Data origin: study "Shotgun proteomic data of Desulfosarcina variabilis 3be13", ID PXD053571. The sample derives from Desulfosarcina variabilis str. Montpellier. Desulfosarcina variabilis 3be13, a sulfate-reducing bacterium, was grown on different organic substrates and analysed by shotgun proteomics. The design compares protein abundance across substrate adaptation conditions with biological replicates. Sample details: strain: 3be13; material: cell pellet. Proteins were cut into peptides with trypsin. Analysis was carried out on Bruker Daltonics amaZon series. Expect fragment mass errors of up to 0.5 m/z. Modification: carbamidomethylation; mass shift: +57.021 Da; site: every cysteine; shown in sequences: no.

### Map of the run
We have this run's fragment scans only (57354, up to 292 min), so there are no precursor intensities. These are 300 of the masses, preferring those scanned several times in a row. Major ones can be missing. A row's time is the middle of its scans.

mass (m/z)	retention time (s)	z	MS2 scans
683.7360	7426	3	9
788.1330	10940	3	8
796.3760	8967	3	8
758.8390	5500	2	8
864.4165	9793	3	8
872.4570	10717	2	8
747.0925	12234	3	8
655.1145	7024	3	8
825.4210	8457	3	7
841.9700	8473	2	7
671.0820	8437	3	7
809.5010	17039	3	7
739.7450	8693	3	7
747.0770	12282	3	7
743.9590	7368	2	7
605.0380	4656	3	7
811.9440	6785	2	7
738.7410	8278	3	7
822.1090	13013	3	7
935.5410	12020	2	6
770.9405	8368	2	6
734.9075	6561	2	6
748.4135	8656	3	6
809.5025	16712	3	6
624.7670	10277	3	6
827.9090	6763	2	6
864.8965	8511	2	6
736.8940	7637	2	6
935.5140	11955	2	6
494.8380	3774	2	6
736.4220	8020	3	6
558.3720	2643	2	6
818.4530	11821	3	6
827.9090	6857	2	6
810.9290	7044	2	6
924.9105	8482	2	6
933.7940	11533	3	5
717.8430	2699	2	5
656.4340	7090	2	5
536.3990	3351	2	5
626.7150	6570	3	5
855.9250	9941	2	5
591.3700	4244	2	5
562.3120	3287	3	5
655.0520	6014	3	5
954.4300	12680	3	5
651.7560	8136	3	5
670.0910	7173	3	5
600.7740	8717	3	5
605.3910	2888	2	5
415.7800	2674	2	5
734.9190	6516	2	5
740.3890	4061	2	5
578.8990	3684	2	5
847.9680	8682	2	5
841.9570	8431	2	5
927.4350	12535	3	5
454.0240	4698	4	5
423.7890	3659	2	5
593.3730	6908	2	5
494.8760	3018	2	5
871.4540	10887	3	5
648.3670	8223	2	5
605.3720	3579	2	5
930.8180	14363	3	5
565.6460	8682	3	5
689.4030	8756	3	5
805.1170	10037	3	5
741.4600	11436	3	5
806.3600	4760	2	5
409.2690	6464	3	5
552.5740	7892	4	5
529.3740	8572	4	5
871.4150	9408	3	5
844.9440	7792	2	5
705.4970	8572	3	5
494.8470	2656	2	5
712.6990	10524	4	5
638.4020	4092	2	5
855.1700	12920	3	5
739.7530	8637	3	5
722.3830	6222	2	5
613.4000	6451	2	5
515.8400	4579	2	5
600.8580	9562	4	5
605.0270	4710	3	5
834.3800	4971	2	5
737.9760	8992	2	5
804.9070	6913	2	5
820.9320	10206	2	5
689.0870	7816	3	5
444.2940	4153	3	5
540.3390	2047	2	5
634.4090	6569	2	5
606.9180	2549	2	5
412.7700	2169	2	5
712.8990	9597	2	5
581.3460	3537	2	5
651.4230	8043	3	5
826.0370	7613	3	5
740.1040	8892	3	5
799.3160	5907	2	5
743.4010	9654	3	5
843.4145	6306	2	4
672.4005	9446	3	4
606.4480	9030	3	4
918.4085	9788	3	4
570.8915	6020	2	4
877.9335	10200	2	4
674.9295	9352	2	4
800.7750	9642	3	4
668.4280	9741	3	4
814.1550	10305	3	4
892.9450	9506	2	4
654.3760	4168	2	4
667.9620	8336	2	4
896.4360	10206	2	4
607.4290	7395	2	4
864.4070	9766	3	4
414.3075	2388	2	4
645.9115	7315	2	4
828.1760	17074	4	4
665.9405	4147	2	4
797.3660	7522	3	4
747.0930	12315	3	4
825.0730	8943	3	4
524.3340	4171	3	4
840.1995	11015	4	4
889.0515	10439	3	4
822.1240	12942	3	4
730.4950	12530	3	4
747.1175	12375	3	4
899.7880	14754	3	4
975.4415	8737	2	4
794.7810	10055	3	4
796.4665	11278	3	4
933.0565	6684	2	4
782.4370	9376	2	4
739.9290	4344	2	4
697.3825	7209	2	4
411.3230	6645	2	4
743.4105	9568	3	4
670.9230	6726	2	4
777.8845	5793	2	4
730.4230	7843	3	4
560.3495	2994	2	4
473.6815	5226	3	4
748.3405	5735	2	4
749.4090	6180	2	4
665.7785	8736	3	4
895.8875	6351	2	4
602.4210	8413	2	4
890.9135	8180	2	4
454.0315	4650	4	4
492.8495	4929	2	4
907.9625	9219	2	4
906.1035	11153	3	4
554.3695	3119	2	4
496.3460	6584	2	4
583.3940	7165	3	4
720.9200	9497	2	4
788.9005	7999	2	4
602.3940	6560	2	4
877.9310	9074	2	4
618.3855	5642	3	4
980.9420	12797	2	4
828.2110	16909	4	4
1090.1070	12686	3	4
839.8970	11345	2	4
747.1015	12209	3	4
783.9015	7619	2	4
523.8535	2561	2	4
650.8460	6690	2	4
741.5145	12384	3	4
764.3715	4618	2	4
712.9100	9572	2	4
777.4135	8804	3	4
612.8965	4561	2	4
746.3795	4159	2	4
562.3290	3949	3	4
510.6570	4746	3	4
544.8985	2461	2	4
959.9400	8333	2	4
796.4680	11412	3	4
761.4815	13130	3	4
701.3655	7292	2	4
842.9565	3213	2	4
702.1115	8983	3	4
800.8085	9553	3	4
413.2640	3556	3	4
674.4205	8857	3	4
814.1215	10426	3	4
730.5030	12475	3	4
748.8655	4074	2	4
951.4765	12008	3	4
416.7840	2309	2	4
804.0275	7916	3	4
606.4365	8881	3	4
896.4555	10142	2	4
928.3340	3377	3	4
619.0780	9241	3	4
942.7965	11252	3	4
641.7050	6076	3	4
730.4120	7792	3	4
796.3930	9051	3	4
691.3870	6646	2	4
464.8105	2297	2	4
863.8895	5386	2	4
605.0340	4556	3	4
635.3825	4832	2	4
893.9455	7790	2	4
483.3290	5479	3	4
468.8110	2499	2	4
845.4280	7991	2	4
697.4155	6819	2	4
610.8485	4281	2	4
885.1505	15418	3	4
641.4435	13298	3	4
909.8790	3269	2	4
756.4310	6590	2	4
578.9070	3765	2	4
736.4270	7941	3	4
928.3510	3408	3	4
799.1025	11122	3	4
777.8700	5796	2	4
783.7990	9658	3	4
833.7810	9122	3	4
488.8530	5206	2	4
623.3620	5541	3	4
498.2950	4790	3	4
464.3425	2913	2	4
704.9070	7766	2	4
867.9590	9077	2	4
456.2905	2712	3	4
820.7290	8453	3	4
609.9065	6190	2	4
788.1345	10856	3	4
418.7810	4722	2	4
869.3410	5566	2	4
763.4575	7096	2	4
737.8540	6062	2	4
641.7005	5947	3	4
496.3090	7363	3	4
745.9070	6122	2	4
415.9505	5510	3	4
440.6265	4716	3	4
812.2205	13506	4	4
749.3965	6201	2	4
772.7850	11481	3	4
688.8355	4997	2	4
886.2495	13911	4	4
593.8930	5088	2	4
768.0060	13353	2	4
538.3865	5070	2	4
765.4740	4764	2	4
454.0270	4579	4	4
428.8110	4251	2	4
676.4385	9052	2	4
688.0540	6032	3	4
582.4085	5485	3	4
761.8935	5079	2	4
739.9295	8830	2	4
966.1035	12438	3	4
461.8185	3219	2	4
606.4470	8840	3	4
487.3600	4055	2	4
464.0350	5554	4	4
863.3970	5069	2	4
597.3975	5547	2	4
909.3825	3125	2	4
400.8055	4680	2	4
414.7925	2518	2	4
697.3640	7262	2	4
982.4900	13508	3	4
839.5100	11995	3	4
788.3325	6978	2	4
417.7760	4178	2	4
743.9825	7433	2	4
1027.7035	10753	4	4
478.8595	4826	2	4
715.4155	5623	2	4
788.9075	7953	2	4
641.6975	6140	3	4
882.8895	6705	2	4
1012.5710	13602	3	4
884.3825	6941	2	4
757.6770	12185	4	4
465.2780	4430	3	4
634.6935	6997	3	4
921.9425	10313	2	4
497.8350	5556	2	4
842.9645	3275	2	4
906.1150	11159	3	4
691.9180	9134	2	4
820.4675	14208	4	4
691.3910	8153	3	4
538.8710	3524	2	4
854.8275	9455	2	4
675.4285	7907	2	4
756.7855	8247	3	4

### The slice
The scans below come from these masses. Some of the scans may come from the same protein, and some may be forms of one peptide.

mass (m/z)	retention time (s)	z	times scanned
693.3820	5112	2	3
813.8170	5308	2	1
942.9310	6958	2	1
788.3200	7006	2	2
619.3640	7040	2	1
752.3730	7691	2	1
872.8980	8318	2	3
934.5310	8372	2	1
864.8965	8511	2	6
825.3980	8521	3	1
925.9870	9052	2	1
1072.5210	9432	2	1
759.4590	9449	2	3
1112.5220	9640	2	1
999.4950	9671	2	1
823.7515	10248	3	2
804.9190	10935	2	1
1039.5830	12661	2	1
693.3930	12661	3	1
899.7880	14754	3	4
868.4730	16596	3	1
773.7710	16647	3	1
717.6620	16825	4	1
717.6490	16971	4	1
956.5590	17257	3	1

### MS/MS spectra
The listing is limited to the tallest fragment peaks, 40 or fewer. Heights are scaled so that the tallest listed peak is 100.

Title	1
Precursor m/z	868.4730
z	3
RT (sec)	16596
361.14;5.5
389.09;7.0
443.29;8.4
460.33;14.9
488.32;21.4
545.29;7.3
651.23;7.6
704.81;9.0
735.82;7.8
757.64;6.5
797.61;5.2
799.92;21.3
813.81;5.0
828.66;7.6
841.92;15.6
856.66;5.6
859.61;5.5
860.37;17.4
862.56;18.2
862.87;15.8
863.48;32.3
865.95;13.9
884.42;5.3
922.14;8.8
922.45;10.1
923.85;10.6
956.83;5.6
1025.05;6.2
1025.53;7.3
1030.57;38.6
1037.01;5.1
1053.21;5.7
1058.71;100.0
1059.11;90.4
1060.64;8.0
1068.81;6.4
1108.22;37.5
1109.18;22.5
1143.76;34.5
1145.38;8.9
Proposed sequence: FGIAVGSELMAILAVATDLADLKER (strong)
Protein: a variant or close relative of Formate--tetrahydrofolate ligase (fhs, A0A5K8A1M9, Desulfosarcina ovata)
Ion assignments:
* 389.09 = b4
* 460.33 = a5
* 488.32 = b5
* 651.23 = y12^2
* 799.92 = y15^2
* 862.56 = p-H2O^3
* 865.95 = y16^2
* 922.45 = y17^2
* 1058.71 = y20^2
* 1060.64 = y9
* 1108.22 = y21^2
* 1143.76 = y22^2

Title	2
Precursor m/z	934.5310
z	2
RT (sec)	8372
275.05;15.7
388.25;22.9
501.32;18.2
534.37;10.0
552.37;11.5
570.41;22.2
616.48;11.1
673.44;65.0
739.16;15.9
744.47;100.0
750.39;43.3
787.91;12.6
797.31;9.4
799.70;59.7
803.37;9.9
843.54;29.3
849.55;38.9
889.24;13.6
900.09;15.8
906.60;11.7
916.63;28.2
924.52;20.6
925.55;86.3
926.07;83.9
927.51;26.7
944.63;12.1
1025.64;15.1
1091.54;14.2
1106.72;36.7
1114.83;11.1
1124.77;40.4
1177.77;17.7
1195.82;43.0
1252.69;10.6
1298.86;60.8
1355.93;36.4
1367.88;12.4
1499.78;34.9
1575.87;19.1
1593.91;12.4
Proposed sequence: VAVVGSGPSGLTVAGDLIQK (very strong)
Protein: Glutamate synthase (NADPH), homotetrameric (DSCW_35280, A0A5K7Z8T4, Desulfosarcina widdelii)
Ion assignments:
* 275.05 = y2
* 388.25 = y3
* 501.32 = y4
* 552.37 = b7-H2O
* 570.41 = b7
* 616.48 = y5
* 673.44 = y6
* 744.47 = y7
* 750.39 = y16^2
* 843.54 = y8
* 849.55 = y18^2
* 906.60 = b11-H2O
* 924.52 = b11
* 925.55 = p-H2O^2
* 927.51 = y9-NH3
* 944.63 = y9
* 1025.64 = b12
* 1106.72 = b13-H2O
* 1114.83 = y11
* 1124.77 = b13
* 1177.77 = b14-H2O
* 1195.82 = b14
* 1252.69 = b15
* 1298.86 = y13
* 1355.93 = y14
* 1367.88 = b16
* 1499.78 = y16
* 1575.87 = b18-H2O
* 1593.91 = b18

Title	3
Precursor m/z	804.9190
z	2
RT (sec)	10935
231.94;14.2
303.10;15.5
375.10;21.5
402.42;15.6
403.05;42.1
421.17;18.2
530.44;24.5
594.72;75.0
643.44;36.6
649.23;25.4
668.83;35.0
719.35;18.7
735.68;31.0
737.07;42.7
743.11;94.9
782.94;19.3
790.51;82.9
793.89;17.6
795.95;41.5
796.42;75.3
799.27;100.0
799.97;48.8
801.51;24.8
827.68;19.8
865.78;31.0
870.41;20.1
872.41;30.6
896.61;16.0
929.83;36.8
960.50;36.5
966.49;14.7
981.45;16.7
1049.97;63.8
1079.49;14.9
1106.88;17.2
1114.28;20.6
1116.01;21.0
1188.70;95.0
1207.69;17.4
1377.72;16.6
Proposed sequence: GDTFPMGIFIQVAGR (very strong)
Protein: CO-methylating acetyl-CoA synthase (DSCW_28530, A0A5K7Z165, Desulfosarcina widdelii)
Ion assignments:
* 303.10 = y3
* 402.42 = y4
* 421.17 = b4
* 530.44 = y5
* 594.72 = y11^2
* 643.44 = y6
* 649.23 = b6
* 668.83 = y12^2
* 719.35 = y13^2
* 790.51 = y7
* 795.95 = p-H2O^2
* 801.51 = b8-H2O
* 960.50 = y9
* 966.49 = b9
* 1079.49 = b10
* 1188.70 = y11
* 1207.69 = b11
* 1377.72 = b13

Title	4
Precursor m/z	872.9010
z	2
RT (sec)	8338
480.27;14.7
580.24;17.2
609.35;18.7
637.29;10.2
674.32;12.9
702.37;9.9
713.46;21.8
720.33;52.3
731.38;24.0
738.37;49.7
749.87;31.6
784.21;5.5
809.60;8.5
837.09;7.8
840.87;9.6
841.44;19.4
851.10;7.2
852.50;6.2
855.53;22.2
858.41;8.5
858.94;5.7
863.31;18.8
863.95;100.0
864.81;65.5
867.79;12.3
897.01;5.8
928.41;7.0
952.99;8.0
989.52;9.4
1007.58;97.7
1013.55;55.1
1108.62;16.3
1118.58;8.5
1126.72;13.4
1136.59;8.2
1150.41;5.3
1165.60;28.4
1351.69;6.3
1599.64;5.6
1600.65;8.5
Proposed sequence: VFM[Oxidation]GEGTPTAEEFWK (very strong)
Protein: sulfate adenylyltransferase (sat, A0A5K7Z5Z7, Desulfosarcina widdelii)
Ion assignments:
* 480.27 = y3
* 580.24 = b5
* 609.35 = y4
* 637.29 = b6
* 720.33 = b7-H2O
* 738.37 = y5 or b7
* 749.87 = y13^2
* 809.60 = y6
* 863.95 = p-H2O^2
* 989.52 = b10-H2O or y8-H2O
* 1007.58 = y8
* 1108.62 = y9
* 1118.58 = b11-H2O
* 1136.59 = b11
* 1165.60 = y10
* 1351.69 = y12

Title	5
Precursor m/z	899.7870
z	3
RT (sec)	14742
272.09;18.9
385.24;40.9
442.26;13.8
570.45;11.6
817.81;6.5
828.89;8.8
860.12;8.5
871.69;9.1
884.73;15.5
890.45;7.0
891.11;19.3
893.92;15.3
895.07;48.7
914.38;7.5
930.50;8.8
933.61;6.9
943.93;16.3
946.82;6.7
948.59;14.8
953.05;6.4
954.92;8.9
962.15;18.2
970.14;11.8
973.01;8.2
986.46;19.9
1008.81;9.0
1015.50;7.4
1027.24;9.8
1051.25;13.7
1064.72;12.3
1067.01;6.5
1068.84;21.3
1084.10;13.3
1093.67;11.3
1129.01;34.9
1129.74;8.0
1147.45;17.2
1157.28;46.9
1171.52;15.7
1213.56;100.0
Proposed sequence: TVSLDELFEQGYEAIYLGVGAGLPR (strong)
Protein: Glutamate synthase (NADPH), homotetrameric (DSCW_35280, A0A5K7Z8T4, Desulfosarcina widdelii)
Ion assignments:
* 272.09 = y2
* 385.24 = y3
* 442.26 = y4
* 570.45 = y6
* 893.92 = p-H2O^3
* 986.46 = b17^2
* 1027.24 = y19^2
* 1064.72 = b19^2
* 1084.10 = b20-H2O^2
* 1129.01 = b21^2
* 1157.28 = b22^2
* 1213.56 = b23^2

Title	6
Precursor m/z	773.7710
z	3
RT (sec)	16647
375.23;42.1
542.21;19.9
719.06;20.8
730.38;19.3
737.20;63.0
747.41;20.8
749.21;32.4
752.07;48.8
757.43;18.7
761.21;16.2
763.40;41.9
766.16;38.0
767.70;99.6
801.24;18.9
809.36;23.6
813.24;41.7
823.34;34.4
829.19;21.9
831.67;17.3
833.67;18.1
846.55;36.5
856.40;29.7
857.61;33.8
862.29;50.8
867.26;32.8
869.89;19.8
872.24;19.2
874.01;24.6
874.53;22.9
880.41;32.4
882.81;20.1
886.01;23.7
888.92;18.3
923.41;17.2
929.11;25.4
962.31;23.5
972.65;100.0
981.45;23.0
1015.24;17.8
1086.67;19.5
Proposed sequence: FGIAVGSELMAILAVATDLADLK with an M+1 precursor (weak)
Protein: Formate--tetrahydrofolate ligase (fhs, A0A5K8A1M9, Desulfosarcina ovata), if the peptide is right
Ion assignments:
* 375.23 = y3
* 737.20 = b15^2
* 757.43 = y7-H2O
* 763.40 = b16-H2O^2
* 767.70 = p-H2O^3
* 823.34 = b17^2
* 846.55 = y8
* 856.40 = b9-H2O
* 874.53 = b9
* 880.41 = b18^2
* 972.65 = b20^2

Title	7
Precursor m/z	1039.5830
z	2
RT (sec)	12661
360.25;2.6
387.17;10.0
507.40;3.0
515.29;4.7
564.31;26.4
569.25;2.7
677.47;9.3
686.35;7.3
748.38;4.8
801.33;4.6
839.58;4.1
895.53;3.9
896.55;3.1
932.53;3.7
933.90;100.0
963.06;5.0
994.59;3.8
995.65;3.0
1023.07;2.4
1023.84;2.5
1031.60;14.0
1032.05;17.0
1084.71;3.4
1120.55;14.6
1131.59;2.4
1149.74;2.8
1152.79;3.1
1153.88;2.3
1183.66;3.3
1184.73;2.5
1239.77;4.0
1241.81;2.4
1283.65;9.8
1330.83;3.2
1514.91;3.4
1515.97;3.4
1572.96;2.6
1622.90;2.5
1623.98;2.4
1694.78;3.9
Proposed sequence: IVPFGPDISSAVFALGFANR (very strong)
Protein: CO-methylating acetyl-CoA synthase (DSCW_28530, A0A5K7Z165, Desulfosarcina widdelii)
Ion assignments:
* 360.25 = y3
* 507.40 = y4
* 564.31 = y5
* 677.47 = y6
* 748.38 = y7
* 839.58 = b8
* 895.53 = y8
* 933.90 = y18^2
* 994.59 = y9
* 1084.71 = b11
* 1152.79 = y11
* 1153.88 = y11+i
* 1183.66 = b12
* 1184.73 = b12+i
* 1239.77 = y12
* 1330.83 = b13
* 1514.91 = b15
* 1515.97 = b15+i

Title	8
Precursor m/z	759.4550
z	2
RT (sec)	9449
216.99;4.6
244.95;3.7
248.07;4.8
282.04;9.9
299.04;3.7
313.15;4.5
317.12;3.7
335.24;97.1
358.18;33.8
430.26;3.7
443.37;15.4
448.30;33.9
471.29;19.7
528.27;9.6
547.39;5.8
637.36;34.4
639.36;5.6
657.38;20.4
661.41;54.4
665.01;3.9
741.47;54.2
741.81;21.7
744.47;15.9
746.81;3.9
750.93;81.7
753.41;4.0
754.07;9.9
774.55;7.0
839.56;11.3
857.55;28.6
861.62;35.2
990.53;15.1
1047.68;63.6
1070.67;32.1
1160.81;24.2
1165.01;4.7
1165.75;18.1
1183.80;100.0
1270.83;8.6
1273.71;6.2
Proposed sequence: MLLIGESLNVISTK (very strong)
Protein: 5-methyltetrahydrofolate corrinoid/iron sulfur protein methyltransferase (DSCO28_59710, A0A5K7ZYQ6, Desulfosarcina ovata)
Ion assignments:
* 244.95 = b2
* 248.07 = y2
* 317.12 = y3-H2O
* 335.24 = y3
* 358.18 = b3
* 430.26 = y4-H2O
* 443.37 = a4
* 448.30 = y4
* 471.29 = b4
* 528.27 = b5
* 547.39 = y5
* 637.36 = y12^2
* 639.36 = b6-H2O
* 657.38 = b6
* 661.41 = y6
* 744.47 = b7
* 774.55 = y7
* 839.56 = b8-H2O
* 857.55 = b8
* 861.62 = y8
* 990.53 = y9
* 1047.68 = y10
* 1070.67 = b10
* 1160.81 = y11
* 1165.75 = b11-H2O
* 1183.80 = b11
* 1270.83 = b12
* 1273.71 = y12

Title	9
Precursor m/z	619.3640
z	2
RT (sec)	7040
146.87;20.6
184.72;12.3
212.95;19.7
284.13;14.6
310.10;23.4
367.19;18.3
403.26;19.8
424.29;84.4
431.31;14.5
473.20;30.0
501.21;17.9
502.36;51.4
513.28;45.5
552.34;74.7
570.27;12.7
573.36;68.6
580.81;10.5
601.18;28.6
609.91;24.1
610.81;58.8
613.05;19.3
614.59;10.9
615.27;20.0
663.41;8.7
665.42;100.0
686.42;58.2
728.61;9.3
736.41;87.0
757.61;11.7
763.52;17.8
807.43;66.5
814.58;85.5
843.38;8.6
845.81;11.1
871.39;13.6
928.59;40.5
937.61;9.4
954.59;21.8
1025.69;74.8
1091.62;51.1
Proposed sequence: LVAFAAIQGGYK (very strong)
Protein: CO-methylating acetyl-CoA synthase (DSCW_28530, A0A5K7Z165, Desulfosarcina widdelii)
Ion assignments:
* 284.13 = b3
* 310.10 = y2
* 367.19 = y3
* 403.26 = a4
* 424.29 = y4
* 431.31 = b4
* 502.36 = b5
* 513.28 = y10^2
* 552.34 = y5
* 573.36 = b6
* 610.81 = p-H2O^2
* 665.42 = y6
* 686.42 = b7
* 736.41 = y7
* 807.43 = y8
* 814.58 = b8
* 928.59 = b10
* 937.61 = y9-NH3
* 954.59 = y9
* 1025.69 = y10
* 1091.62 = b11

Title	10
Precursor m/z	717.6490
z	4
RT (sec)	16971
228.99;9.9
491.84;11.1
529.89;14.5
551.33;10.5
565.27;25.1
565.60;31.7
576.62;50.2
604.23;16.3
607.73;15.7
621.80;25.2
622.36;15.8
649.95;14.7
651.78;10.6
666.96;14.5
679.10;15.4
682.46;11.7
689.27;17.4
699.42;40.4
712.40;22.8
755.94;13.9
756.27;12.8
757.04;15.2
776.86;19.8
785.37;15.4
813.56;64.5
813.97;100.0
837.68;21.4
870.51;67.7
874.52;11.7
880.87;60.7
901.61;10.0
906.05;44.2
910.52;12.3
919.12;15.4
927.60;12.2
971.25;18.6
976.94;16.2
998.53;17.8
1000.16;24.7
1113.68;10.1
Proposed sequence: LDEALKEAGMALDIVVEILLDREIAK (strong)
Protein: Adenylate kinase (adk, A0A5K8A2G9, Desulfosarcina ovata)
Ion assignments:
* 228.99 = b2
* 529.89 = b10^2
* 565.60 = b11^2
* 604.23 = y16^3
* 621.80 = b12^2
* 649.95 = y11^2
* 666.96 = y18^3
* 699.42 = y12^2
* 755.94 = y13^2
* 785.37 = b15^2
* 813.56 = y14^2
* 837.68 = y23^3
* 870.51 = b8 or y15^2
* 880.87 = y24^3
* 910.52 = b9-NH3
* 919.12 = y25^3
* 927.60 = b9
* 971.25 = y17^2

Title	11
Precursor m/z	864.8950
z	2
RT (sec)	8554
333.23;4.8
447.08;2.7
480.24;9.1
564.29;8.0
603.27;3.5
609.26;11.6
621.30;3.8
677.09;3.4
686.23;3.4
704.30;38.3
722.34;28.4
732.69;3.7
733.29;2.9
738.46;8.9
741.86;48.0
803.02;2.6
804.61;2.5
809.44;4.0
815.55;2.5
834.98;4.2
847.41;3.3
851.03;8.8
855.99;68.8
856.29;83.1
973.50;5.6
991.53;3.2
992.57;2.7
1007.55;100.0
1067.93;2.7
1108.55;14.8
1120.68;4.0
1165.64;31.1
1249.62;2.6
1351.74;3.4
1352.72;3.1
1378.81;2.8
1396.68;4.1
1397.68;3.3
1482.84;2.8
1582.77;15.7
Relative to scan 4, this peptide measures about 16.01 Da lighter. Shared peaks include that scan's y3, y4, y6, y8, y9, y10 and y12. Moved by the same mass, divided by the ion's charge: scan 4's b5 to 564.29, b6 to 621.30, b11 to 1120.68, y13^2 to 741.86.
Proposed sequence: VFMGEGTPTAEEFWK (very strong)
Protein: sulfate adenylyltransferase (sat, A0A5K7Z5Z7, Desulfosarcina widdelii)
Ion assignments:
* 333.23 = y2
* 480.24 = y3
* 564.29 = b5
* 603.27 = b6-H2O
* 609.26 = y4
* 621.30 = b6
* 704.30 = b7-H2O
* 722.34 = b7
* 738.46 = y5
* 741.86 = y13^2
* 809.44 = y6
* 815.55 = y14^2
* 856.29 = p-H2O^2
* 973.50 = b10-H2O
* 991.53 = b10
* 1007.55 = y8
* 1108.55 = y9
* 1120.68 = b11
* 1165.64 = y10
* 1249.62 = b12
* 1351.74 = y12
* 1352.72 = y12+i
* 1396.68 = b13
* 1397.68 = b13+i
* 1482.84 = y13
* 1582.77 = b14

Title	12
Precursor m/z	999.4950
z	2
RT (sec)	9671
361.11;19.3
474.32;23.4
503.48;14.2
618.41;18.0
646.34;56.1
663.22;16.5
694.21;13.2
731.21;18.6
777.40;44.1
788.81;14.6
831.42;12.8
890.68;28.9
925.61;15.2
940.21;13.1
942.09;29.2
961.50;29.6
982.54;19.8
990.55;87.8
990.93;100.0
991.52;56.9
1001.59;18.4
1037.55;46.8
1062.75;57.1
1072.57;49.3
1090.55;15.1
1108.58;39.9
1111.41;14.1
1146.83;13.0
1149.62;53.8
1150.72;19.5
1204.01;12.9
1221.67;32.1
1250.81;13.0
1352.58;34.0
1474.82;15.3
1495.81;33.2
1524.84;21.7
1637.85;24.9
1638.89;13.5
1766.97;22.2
Proposed sequence: GAGAFVCGESTALMTALEGR (very strong)
Protein: NADH-quinone oxidoreductase subunit F (DSCO28_20310, A0A5K8A0T3, Desulfosarcina ovata)
Ion assignments:
* 361.11 = y3
* 474.32 = y4
* 503.48 = b6
* 646.34 = y6
* 663.22 = b7
* 777.40 = y7
* 831.42 = b9-H2O
* 890.68 = y8
* 961.50 = y9
* 990.93 = p-H2O^2
* 1037.55 = b11
* 1062.75 = y10
* 1090.55 = b12-H2O
* 1108.58 = b12
* 1149.62 = y11
* 1150.72 = y11+i
* 1221.67 = b13
* 1352.58 = b14
* 1495.81 = y14
* 1524.84 = b16
* 1637.85 = b17
* 1638.89 = b17+i
* 1766.97 = b18

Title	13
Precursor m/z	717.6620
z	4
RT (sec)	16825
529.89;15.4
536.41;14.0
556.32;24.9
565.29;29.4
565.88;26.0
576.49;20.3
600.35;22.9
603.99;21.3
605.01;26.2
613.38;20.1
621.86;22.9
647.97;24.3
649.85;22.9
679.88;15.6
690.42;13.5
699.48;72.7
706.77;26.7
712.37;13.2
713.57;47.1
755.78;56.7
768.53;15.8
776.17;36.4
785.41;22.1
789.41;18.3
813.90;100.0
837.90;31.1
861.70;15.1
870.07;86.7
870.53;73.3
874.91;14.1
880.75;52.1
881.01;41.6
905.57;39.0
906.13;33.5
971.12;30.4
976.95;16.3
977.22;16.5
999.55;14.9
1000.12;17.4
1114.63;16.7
Same precursor as scan 10, but 2 min earlier. The peaks in common include that scan's b12^2, b15^2, y11^2, y12^2, y13^2, y17^2, y23^3 and y24^3.
Proposed sequence: LDEALKEAGMALDIVVEILLDREIAK (very strong)
Protein: Adenylate kinase (adk, A0A5K8A2G9, Desulfosarcina ovata)
Ion assignments:
* 529.89 = b10^2
* 565.29 = b11^2
* 600.35 = y10^2
* 621.86 = b12^2
* 647.97 = y17^3
* 649.85 = y11^2
* 699.48 = y12^2
* 755.78 = y13^2
* 776.17 = y21^3
* 785.41 = b15^2
* 813.90 = y14^2 or y22^3
* 837.90 = y23^3
* 870.07 = y15^2
* 880.75 = y24^3
* 905.57 = y16^2
* 971.12 = y17^2
* 999.55 = y18^2

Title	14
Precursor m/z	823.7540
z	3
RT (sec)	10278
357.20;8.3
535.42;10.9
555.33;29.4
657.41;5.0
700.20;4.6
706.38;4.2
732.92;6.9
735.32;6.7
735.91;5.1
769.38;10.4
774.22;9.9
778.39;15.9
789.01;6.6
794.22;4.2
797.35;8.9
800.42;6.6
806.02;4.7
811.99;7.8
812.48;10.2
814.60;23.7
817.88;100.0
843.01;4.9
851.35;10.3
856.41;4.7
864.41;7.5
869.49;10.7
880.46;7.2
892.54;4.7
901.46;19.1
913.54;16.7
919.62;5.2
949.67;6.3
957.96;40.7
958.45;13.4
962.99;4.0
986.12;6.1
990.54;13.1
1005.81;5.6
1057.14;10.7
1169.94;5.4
Proposed sequence: GKDLESGLLSTQEADGVTIPTPQL (strong)
Protein: AprB (aprB, A6YCU6, Desulfosarcina variabilis)
Ion assignments:
* 357.20 = y3
* 555.33 = y5
* 706.38 = b14-H2O^2
* 769.38 = y7
* 800.42 = b8
* 817.88 = p-H2O^3
* 851.35 = b17^2 or y8-NH3
* 892.54 = b18-H2O^2
* 901.46 = b18^2
* 913.54 = b9
* 957.96 = b19^2
* 1057.14 = b21^2

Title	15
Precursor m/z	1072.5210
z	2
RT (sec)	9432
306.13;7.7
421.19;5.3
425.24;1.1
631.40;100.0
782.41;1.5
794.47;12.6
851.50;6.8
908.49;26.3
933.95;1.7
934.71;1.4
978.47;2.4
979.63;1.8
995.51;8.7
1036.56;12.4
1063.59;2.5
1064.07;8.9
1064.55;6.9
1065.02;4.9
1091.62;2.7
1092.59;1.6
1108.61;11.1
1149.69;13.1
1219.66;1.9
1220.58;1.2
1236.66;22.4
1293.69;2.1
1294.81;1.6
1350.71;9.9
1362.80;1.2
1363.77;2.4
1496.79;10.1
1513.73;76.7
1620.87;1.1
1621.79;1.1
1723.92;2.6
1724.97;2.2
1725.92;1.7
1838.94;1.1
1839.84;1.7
Proposed sequence: NYFVEQ[Deamidated]NVIQGGYPLDMR (moderate); NYFVEQN[Deamidated]VIQGGYPLDMR (very weak)
The fragments leave the site open.
Protein: a variant or close relative of sulfate adenylyltransferase (sat, A0A5K7Z5Z7, Desulfosarcina widdelii)
Ion assignments for the first candidate:
* 306.13 = y2
* 421.19 = y3
* 425.24 = b3
* 631.40 = y5
* 782.41 = b6
* 794.47 = y6
* 851.50 = y7
* 908.49 = y8
* 978.47 = b8-NH3
* 979.63 = b8-NH3+i
* 995.51 = b8
* 1036.56 = y9
* 1063.59 = p-H2O^2
* 1091.62 = b9-NH3
* 1092.59 = b9-NH3+i
* 1108.61 = b9
* 1149.69 = y10
* 1219.66 = b10-NH3
* 1220.58 = b10-NH3+i
* 1236.66 = b10
* 1293.69 = b11
* 1294.81 = b11+i
* 1350.71 = b12
* 1362.80 = y12
* 1496.79 = b13-NH3
* 1513.73 = b13
* 1620.87 = y14
* 1621.79 = y14+i
* 1723.92 = b15
* 1724.97 = b15+i
* 1838.94 = b16

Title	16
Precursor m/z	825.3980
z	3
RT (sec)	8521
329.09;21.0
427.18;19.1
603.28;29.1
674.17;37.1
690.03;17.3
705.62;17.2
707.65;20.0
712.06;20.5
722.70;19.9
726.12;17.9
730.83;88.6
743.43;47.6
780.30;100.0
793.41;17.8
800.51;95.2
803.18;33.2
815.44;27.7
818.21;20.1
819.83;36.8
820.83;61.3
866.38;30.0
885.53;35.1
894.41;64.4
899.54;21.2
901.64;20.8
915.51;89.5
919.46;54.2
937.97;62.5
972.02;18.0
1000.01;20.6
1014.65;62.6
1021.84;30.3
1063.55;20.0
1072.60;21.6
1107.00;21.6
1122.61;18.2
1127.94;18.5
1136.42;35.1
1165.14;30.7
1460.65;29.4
Proposed sequence: MAEMNEIEDGKVIVDGPDVGDLK (strong)
Protein: CO-methylating acetyl-CoA synthase (DSCW_28530, A0A5K7Z165, Desulfosarcina widdelii)
Ion assignments:
* 674.17 = b12^2
* 730.83 = b13^2
* 743.43 = y7
* 780.30 = b14^2
* 800.51 = y8
* 819.83 = p-H2O^3
* 866.38 = b16^2
* 915.51 = y9
* 1014.65 = y10
* 1021.84 = b19^2
* 1063.55 = b9
* 1136.42 = y21^2
* 1460.65 = b13

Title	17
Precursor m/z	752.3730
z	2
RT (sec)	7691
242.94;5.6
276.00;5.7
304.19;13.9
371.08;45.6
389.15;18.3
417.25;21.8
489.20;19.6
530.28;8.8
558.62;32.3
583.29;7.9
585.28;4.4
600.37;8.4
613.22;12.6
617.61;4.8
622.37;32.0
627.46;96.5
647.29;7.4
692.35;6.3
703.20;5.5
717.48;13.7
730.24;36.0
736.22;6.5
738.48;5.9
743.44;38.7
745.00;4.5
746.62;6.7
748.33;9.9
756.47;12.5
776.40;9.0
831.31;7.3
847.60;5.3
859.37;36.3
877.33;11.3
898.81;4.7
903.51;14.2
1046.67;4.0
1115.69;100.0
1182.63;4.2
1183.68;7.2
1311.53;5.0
Proposed sequence: EMQPDFEPILER (very strong)
Protein: CO-methylating acetyl-CoA synthase (DSCW_28530, A0A5K7Z165, Desulfosarcina widdelii)
Ion assignments:
* 304.19 = y2
* 371.08 = b3-H2O
* 389.15 = b3
* 417.25 = y3
* 530.28 = y4
* 558.62 = y9^2
* 583.29 = b5-H2O
* 622.37 = y10^2
* 627.46 = y5
* 730.24 = b6-H2O
* 738.48 = y6-H2O
* 743.44 = p-H2O^2
* 748.33 = b6
* 756.47 = y6
* 859.37 = b7-H2O
* 877.33 = b7
* 903.51 = y7
* 1115.69 = y9
* 1182.63 = b10-H2O
* 1183.68 = b10-NH3
* 1311.53 = b11-H2O

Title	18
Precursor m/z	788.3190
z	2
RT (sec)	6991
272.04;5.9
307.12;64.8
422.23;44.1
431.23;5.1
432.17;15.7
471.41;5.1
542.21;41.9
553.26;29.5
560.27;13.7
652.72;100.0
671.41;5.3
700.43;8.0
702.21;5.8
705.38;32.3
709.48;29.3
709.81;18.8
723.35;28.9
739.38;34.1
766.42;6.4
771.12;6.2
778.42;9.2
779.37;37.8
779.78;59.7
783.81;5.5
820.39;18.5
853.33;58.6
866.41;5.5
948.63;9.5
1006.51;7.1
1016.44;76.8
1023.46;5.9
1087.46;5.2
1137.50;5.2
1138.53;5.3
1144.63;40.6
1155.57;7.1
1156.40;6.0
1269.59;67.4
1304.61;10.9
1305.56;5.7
Proposed sequence: TGLCGAYNWMDCK (very strong)
Protein: CO-methylating acetyl-CoA synthase (DSCW_28530, A0A5K7Z165, Desulfosarcina widdelii)
Ion assignments:
* 307.12 = y2
* 422.23 = y3
* 432.17 = b4
* 471.41 = b5-H2O
* 542.21 = b6-H2O
* 553.26 = y4
* 560.27 = b6
* 652.72 = y10^2
* 700.43 = y11-H2O^2
* 705.38 = b7-H2O
* 709.48 = y11^2
* 723.35 = b7
* 739.38 = y5
* 779.78 = p-H2O^2
* 820.39 = b8-NH3
* 853.33 = y6
* 1006.51 = b9-NH3
* 1016.44 = y7
* 1023.46 = b9
* 1087.46 = y8
* 1137.50 = b10-NH3
* 1144.63 = y9
* 1269.59 = b11
* 1304.61 = y10
* 1305.56 = y10+i

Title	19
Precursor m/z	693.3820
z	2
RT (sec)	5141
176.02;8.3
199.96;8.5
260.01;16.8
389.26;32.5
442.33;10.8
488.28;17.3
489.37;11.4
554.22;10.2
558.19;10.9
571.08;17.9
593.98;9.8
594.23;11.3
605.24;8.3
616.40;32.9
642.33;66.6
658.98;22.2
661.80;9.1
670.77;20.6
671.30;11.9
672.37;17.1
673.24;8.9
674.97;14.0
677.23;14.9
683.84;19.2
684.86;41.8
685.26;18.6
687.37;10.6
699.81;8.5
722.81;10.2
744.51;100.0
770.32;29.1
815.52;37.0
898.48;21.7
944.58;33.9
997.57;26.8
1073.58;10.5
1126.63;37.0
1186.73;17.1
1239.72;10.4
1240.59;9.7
Proposed sequence: AQLEEAGAQVELK (very strong)
Protein: Large ribosomal subunit protein bL12 (rplL, A0A5K7Z2M9, Desulfosarcina widdelii)
Ion assignments:
* 389.26 = y3
* 442.33 = b4
* 488.28 = y4
* 554.22 = b5-NH3
* 593.98 = y11^2
* 616.40 = y5
* 642.33 = b6
* 687.37 = y6
* 744.51 = y7
* 770.32 = b8
* 815.52 = y8
* 898.48 = b9
* 944.58 = y9
* 997.57 = b10
* 1073.58 = y10
* 1126.63 = b11
* 1186.73 = y11
* 1239.72 = b12
* 1240.59 = b12+i

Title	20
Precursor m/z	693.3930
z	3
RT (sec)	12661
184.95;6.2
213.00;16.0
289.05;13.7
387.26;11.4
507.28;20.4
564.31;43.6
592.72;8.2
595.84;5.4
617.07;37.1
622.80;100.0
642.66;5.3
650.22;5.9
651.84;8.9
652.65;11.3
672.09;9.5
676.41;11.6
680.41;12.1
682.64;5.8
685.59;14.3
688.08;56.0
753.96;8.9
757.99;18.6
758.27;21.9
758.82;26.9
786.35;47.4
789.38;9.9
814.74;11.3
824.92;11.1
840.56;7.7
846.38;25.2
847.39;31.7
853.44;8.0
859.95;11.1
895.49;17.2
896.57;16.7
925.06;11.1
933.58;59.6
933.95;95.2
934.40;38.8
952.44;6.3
The same neutral mass as scan 7, in a different charge state and at about the same time. Recurring here: scan 7's y4, y5, y8 and y18^2.
Proposed sequence: IVPFGPDISSAVFALGFANR (strong)
Protein: CO-methylating acetyl-CoA synthase (DSCW_28530, A0A5K7Z165, Desulfosarcina widdelii)
Ion assignments:
* 289.05 = y2
* 507.28 = y4
* 564.31 = y5
* 592.72 = b12^2
* 758.27 = b15^2
* 786.35 = b16^2
* 859.95 = b17^2
* 895.49 = y8
* 933.95 = y18^2
* 952.44 = b19^2

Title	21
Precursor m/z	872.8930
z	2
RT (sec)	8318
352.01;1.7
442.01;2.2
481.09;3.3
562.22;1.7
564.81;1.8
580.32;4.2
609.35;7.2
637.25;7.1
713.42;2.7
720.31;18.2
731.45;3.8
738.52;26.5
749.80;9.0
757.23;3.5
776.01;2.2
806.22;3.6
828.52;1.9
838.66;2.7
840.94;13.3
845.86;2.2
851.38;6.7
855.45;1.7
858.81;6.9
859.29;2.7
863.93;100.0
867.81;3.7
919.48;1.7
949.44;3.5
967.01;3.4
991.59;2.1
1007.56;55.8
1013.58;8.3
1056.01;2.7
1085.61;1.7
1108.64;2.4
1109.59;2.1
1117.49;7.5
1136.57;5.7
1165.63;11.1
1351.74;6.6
Same precursor as scan 4 and at about the same time. Shared peaks include scan 4's b5, b6, b11, y8, y9, y10, y12 and y13^2.
Proposed sequence: VFM[Oxidation]GEGTPTAEEFWK (very strong)
Protein: sulfate adenylyltransferase (sat, A0A5K7Z5Z7, Desulfosarcina widdelii)
Ion assignments:
* 562.22 = b5-H2O
* 580.32 = b5
* 637.25 = b6
* 720.31 = b7-H2O or y5-H2O
* 738.52 = y5
* 749.80 = y13^2
* 863.93 = p-H2O^2
* 1007.56 = y8
* 1108.64 = y9
* 1109.59 = y9+i
* 1136.57 = b11
* 1165.63 = y10
* 1351.74 = y12

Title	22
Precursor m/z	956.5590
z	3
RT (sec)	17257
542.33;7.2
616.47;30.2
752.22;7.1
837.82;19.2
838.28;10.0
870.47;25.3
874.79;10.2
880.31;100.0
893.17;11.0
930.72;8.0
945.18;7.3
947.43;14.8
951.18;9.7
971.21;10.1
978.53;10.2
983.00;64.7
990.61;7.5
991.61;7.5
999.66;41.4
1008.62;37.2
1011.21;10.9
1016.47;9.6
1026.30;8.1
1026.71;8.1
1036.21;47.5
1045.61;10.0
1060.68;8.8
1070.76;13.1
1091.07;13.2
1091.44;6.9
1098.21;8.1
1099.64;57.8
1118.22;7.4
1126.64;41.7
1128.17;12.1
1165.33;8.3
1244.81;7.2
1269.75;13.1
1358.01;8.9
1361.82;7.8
The same neutral mass as scan 13, at another charge, but 7 min later. Recurring here: that scan's y17^2, y18^2 and y23^3.
Proposed sequence: LDEALKEAGMALDIVVEILLDREIAK (strong)
Protein: Adenylate kinase (adk, A0A5K8A2G9, Desulfosarcina ovata)
Ion assignments:
* 542.33 = b5
* 616.47 = y5
* 837.82 = y23^3
* 870.47 = b8 or y15^2
* 947.43 = b18-H2O^2 or b18-NH3^2
* 971.21 = y17^2
* 990.61 = y18-H2O^2
* 999.66 = y18^2
* 1026.30 = y19-H2O^2
* 1070.76 = y9
* 1099.64 = y20^2
* 1126.64 = b21^2

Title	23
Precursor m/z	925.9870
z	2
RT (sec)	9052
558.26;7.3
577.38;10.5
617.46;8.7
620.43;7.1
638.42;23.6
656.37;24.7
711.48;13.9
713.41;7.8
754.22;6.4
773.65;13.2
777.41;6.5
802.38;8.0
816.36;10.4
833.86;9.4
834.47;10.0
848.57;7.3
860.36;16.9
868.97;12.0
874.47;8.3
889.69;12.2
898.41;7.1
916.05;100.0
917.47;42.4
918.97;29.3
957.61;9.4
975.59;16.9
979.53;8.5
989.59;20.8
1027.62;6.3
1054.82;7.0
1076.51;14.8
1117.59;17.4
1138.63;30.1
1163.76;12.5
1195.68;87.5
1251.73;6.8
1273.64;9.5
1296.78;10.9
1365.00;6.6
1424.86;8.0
Proposed sequence: ADQVALIYDSPVTDTIK with an M+2 precursor (moderate); GDQLALIYDSPVTDTIK with an M+2 precursor (very weak)
The fragments do not clearly separate these candidates.
Ion assignments for the first candidate:
* 577.38 = y5
* 617.46 = y11-H2O^2
* 711.48 = b7
* 773.65 = y7
* 874.47 = b8
* 889.69 = y16^2
* 916.05 = p-H2O^2
* 957.61 = y9-H2O
* 975.59 = y9
* 989.59 = b9
* 1076.51 = b10
* 1138.63 = y10
* 1251.73 = y11

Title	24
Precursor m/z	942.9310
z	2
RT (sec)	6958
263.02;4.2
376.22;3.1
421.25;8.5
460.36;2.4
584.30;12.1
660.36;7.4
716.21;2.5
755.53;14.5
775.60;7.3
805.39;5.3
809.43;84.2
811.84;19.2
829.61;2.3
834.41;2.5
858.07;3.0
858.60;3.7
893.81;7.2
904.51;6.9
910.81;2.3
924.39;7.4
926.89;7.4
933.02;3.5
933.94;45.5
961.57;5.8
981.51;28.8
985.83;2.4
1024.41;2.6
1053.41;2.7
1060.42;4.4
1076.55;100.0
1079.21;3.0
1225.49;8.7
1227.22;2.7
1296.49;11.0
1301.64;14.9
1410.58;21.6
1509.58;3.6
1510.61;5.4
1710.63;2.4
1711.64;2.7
Proposed sequence: YVIVNADEGDPGAYMDR (very strong)
Protein: NADH-quinone oxidoreductase subunit F (DSCO28_20310, A0A5K8A0T3, Desulfosarcina ovata)
Ion assignments:
* 376.22 = b3
* 421.25 = y3
* 584.30 = y4
* 660.36 = b6
* 755.53 = y14^2
* 775.60 = b7
* 809.43 = y7
* 811.84 = y15^2
* 904.51 = b8
* 924.39 = y8
* 933.94 = p-H2O^2
* 961.57 = b9
* 981.51 = y9
* 1076.55 = b10
* 1225.49 = y11
* 1296.49 = y12
* 1301.64 = b13
* 1410.58 = y13
* 1509.58 = y14
* 1710.63 = b16
* 1711.64 = b16+i

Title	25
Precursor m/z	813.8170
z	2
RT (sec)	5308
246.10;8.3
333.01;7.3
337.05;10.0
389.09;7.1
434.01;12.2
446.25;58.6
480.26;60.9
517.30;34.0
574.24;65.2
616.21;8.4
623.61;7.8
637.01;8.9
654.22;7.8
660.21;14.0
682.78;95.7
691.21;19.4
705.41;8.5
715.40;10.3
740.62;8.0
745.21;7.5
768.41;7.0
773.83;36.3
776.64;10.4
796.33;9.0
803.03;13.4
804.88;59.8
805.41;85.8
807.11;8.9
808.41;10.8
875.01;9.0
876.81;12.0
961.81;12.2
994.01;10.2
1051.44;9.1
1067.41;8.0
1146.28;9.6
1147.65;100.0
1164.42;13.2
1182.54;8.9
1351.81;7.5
Proposed sequence: unidentified

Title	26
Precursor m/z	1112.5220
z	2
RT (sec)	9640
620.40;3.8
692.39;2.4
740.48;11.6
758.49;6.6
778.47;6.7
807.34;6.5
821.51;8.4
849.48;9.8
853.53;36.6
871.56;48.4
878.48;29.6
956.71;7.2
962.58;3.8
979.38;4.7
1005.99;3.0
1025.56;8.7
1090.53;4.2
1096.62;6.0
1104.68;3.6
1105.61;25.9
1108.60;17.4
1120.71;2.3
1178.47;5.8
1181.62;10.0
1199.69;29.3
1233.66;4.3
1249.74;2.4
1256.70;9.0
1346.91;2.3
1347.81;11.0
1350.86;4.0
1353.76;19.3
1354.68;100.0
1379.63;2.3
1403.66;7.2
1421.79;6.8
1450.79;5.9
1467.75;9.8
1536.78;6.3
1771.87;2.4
Proposed sequence: TIVSDIEIPCAFGPAYEGER (strong)
Protein: CO-methylating acetyl-CoA synthase (DSCW_28530, A0A5K7Z165, Desulfosarcina widdelii)
Ion assignments:
* 740.48 = b7-H2O
* 758.49 = b7
* 821.51 = y7
* 853.53 = b8-H2O
* 871.56 = b8
* 878.48 = y8
* 1025.56 = y9
* 1096.62 = y10
* 1181.62 = b11-H2O
* 1199.69 = b11
* 1256.70 = y11
* 1346.91 = b12
* 1353.76 = y12
* 1403.66 = b13

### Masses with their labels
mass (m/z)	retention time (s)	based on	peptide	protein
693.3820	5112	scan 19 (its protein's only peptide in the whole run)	AQLEEAGAQVELK	rplL (rests on one peptide)
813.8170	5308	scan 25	unlabelled	-
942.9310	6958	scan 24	YVIVNADEGDPGAYMDR	NADH-quinone oxidoreductase subunit F (A0A5K8A0T3)
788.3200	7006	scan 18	TGLCGAYNWMDCK	CO-methylating acetyl-CoA synthase (A0A5K7Z165)
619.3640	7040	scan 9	LVAFAAIQGGYK	CO-methylating acetyl-CoA synthase (A0A5K7Z165)
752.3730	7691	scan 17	EMQPDFEPILER	CO-methylating acetyl-CoA synthase (A0A5K7Z165)
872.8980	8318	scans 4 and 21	VFM[Oxidation]GEGTPTAEEFWK	sat
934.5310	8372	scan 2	VAVVGSGPSGLTVAGDLIQK	Glutamate synthase (NADPH), homotetrameric (A0A5K7Z8T4)
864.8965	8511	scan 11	VFMGEGTPTAEEFWK	sat
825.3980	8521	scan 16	MAEMNEIEDGKVIVDGPDVGDLK	CO-methylating acetyl-CoA synthase (A0A5K7Z165)
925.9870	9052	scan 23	ADQVALIYDSPVTDTIK with an M+2 precursor (uncertain)	-
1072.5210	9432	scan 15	NYFVEQ[Deamidated]NVIQGGYPLDMR (site uncertain)	a variant or close relative of sat
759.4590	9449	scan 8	MLLIGESLNVISTK	5-methyltetrahydrofolate corrinoid/iron sulfur protein methyltransferase (A0A5K7ZYQ6)
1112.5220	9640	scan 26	TIVSDIEIPCAFGPAYEGER	CO-methylating acetyl-CoA synthase (A0A5K7Z165)
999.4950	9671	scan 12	GAGAFVCGESTALMTALEGR	NADH-quinone oxidoreductase subunit F (A0A5K8A0T3)
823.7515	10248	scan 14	GKDLESGLLSTQEADGVTIPTPQL	aprB
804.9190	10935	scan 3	GDTFPMGIFIQVAGR	CO-methylating acetyl-CoA synthase (A0A5K7Z165)
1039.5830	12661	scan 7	IVPFGPDISSAVFALGFANR	CO-methylating acetyl-CoA synthase (A0A5K7Z165)
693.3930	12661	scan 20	IVPFGPDISSAVFALGFANR	CO-methylating acetyl-CoA synthase (A0A5K7Z165)
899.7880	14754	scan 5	TVSLDELFEQGYEAIYLGVGAGLPR	Glutamate synthase (NADPH), homotetrameric (A0A5K7Z8T4)
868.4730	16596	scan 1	FGIAVGSELMAILAVATDLADLKER	a variant or close relative of fhs
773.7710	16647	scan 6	FGIAVGSELMAILAVATDLADLK with an M+1 precursor (uncertain)	fhs, if the peptide is right
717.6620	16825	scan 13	LDEALKEAGMALDIVVEILLDREIAK	adk
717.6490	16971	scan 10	LDEALKEAGMALDIVVEILLDREIAK	adk
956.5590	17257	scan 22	LDEALKEAGMALDIVVEILLDREIAK	adk

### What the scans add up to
- Scans 2 and 5: 2 peptides of Glutamate synthase (NADPH), homotetrameric (DSCW_35280, A0A5K7Z8T4, Desulfosarcina widdelii). These scans cover residues 149-168 and 222-246 of its 470 residues.
- Scans 3, 7, 9, 16, 17, 18, 20 and 26: 7 peptides of CO-methylating acetyl-CoA synthase (DSCW_28530, A0A5K7Z165, Desulfosarcina widdelii). These scans cover residues 4-15, 209-228, 321-340, 363-385, 387-413 and 533-545 of its 737 residues.
- Scans 4, 11, 15 and 21: 2 peptides of sulfate adenylyltransferase (sat, A0A5K7Z5Z7, Desulfosarcina widdelii) or of its close relatives.
- Scans 12 and 24: 2 peptides of NADH-quinone oxidoreductase subunit F (DSCO28_20310, A0A5K8A0T3, Desulfosarcina ovata). These scans cover residues 210-226 and 298-317 of its 641 residues.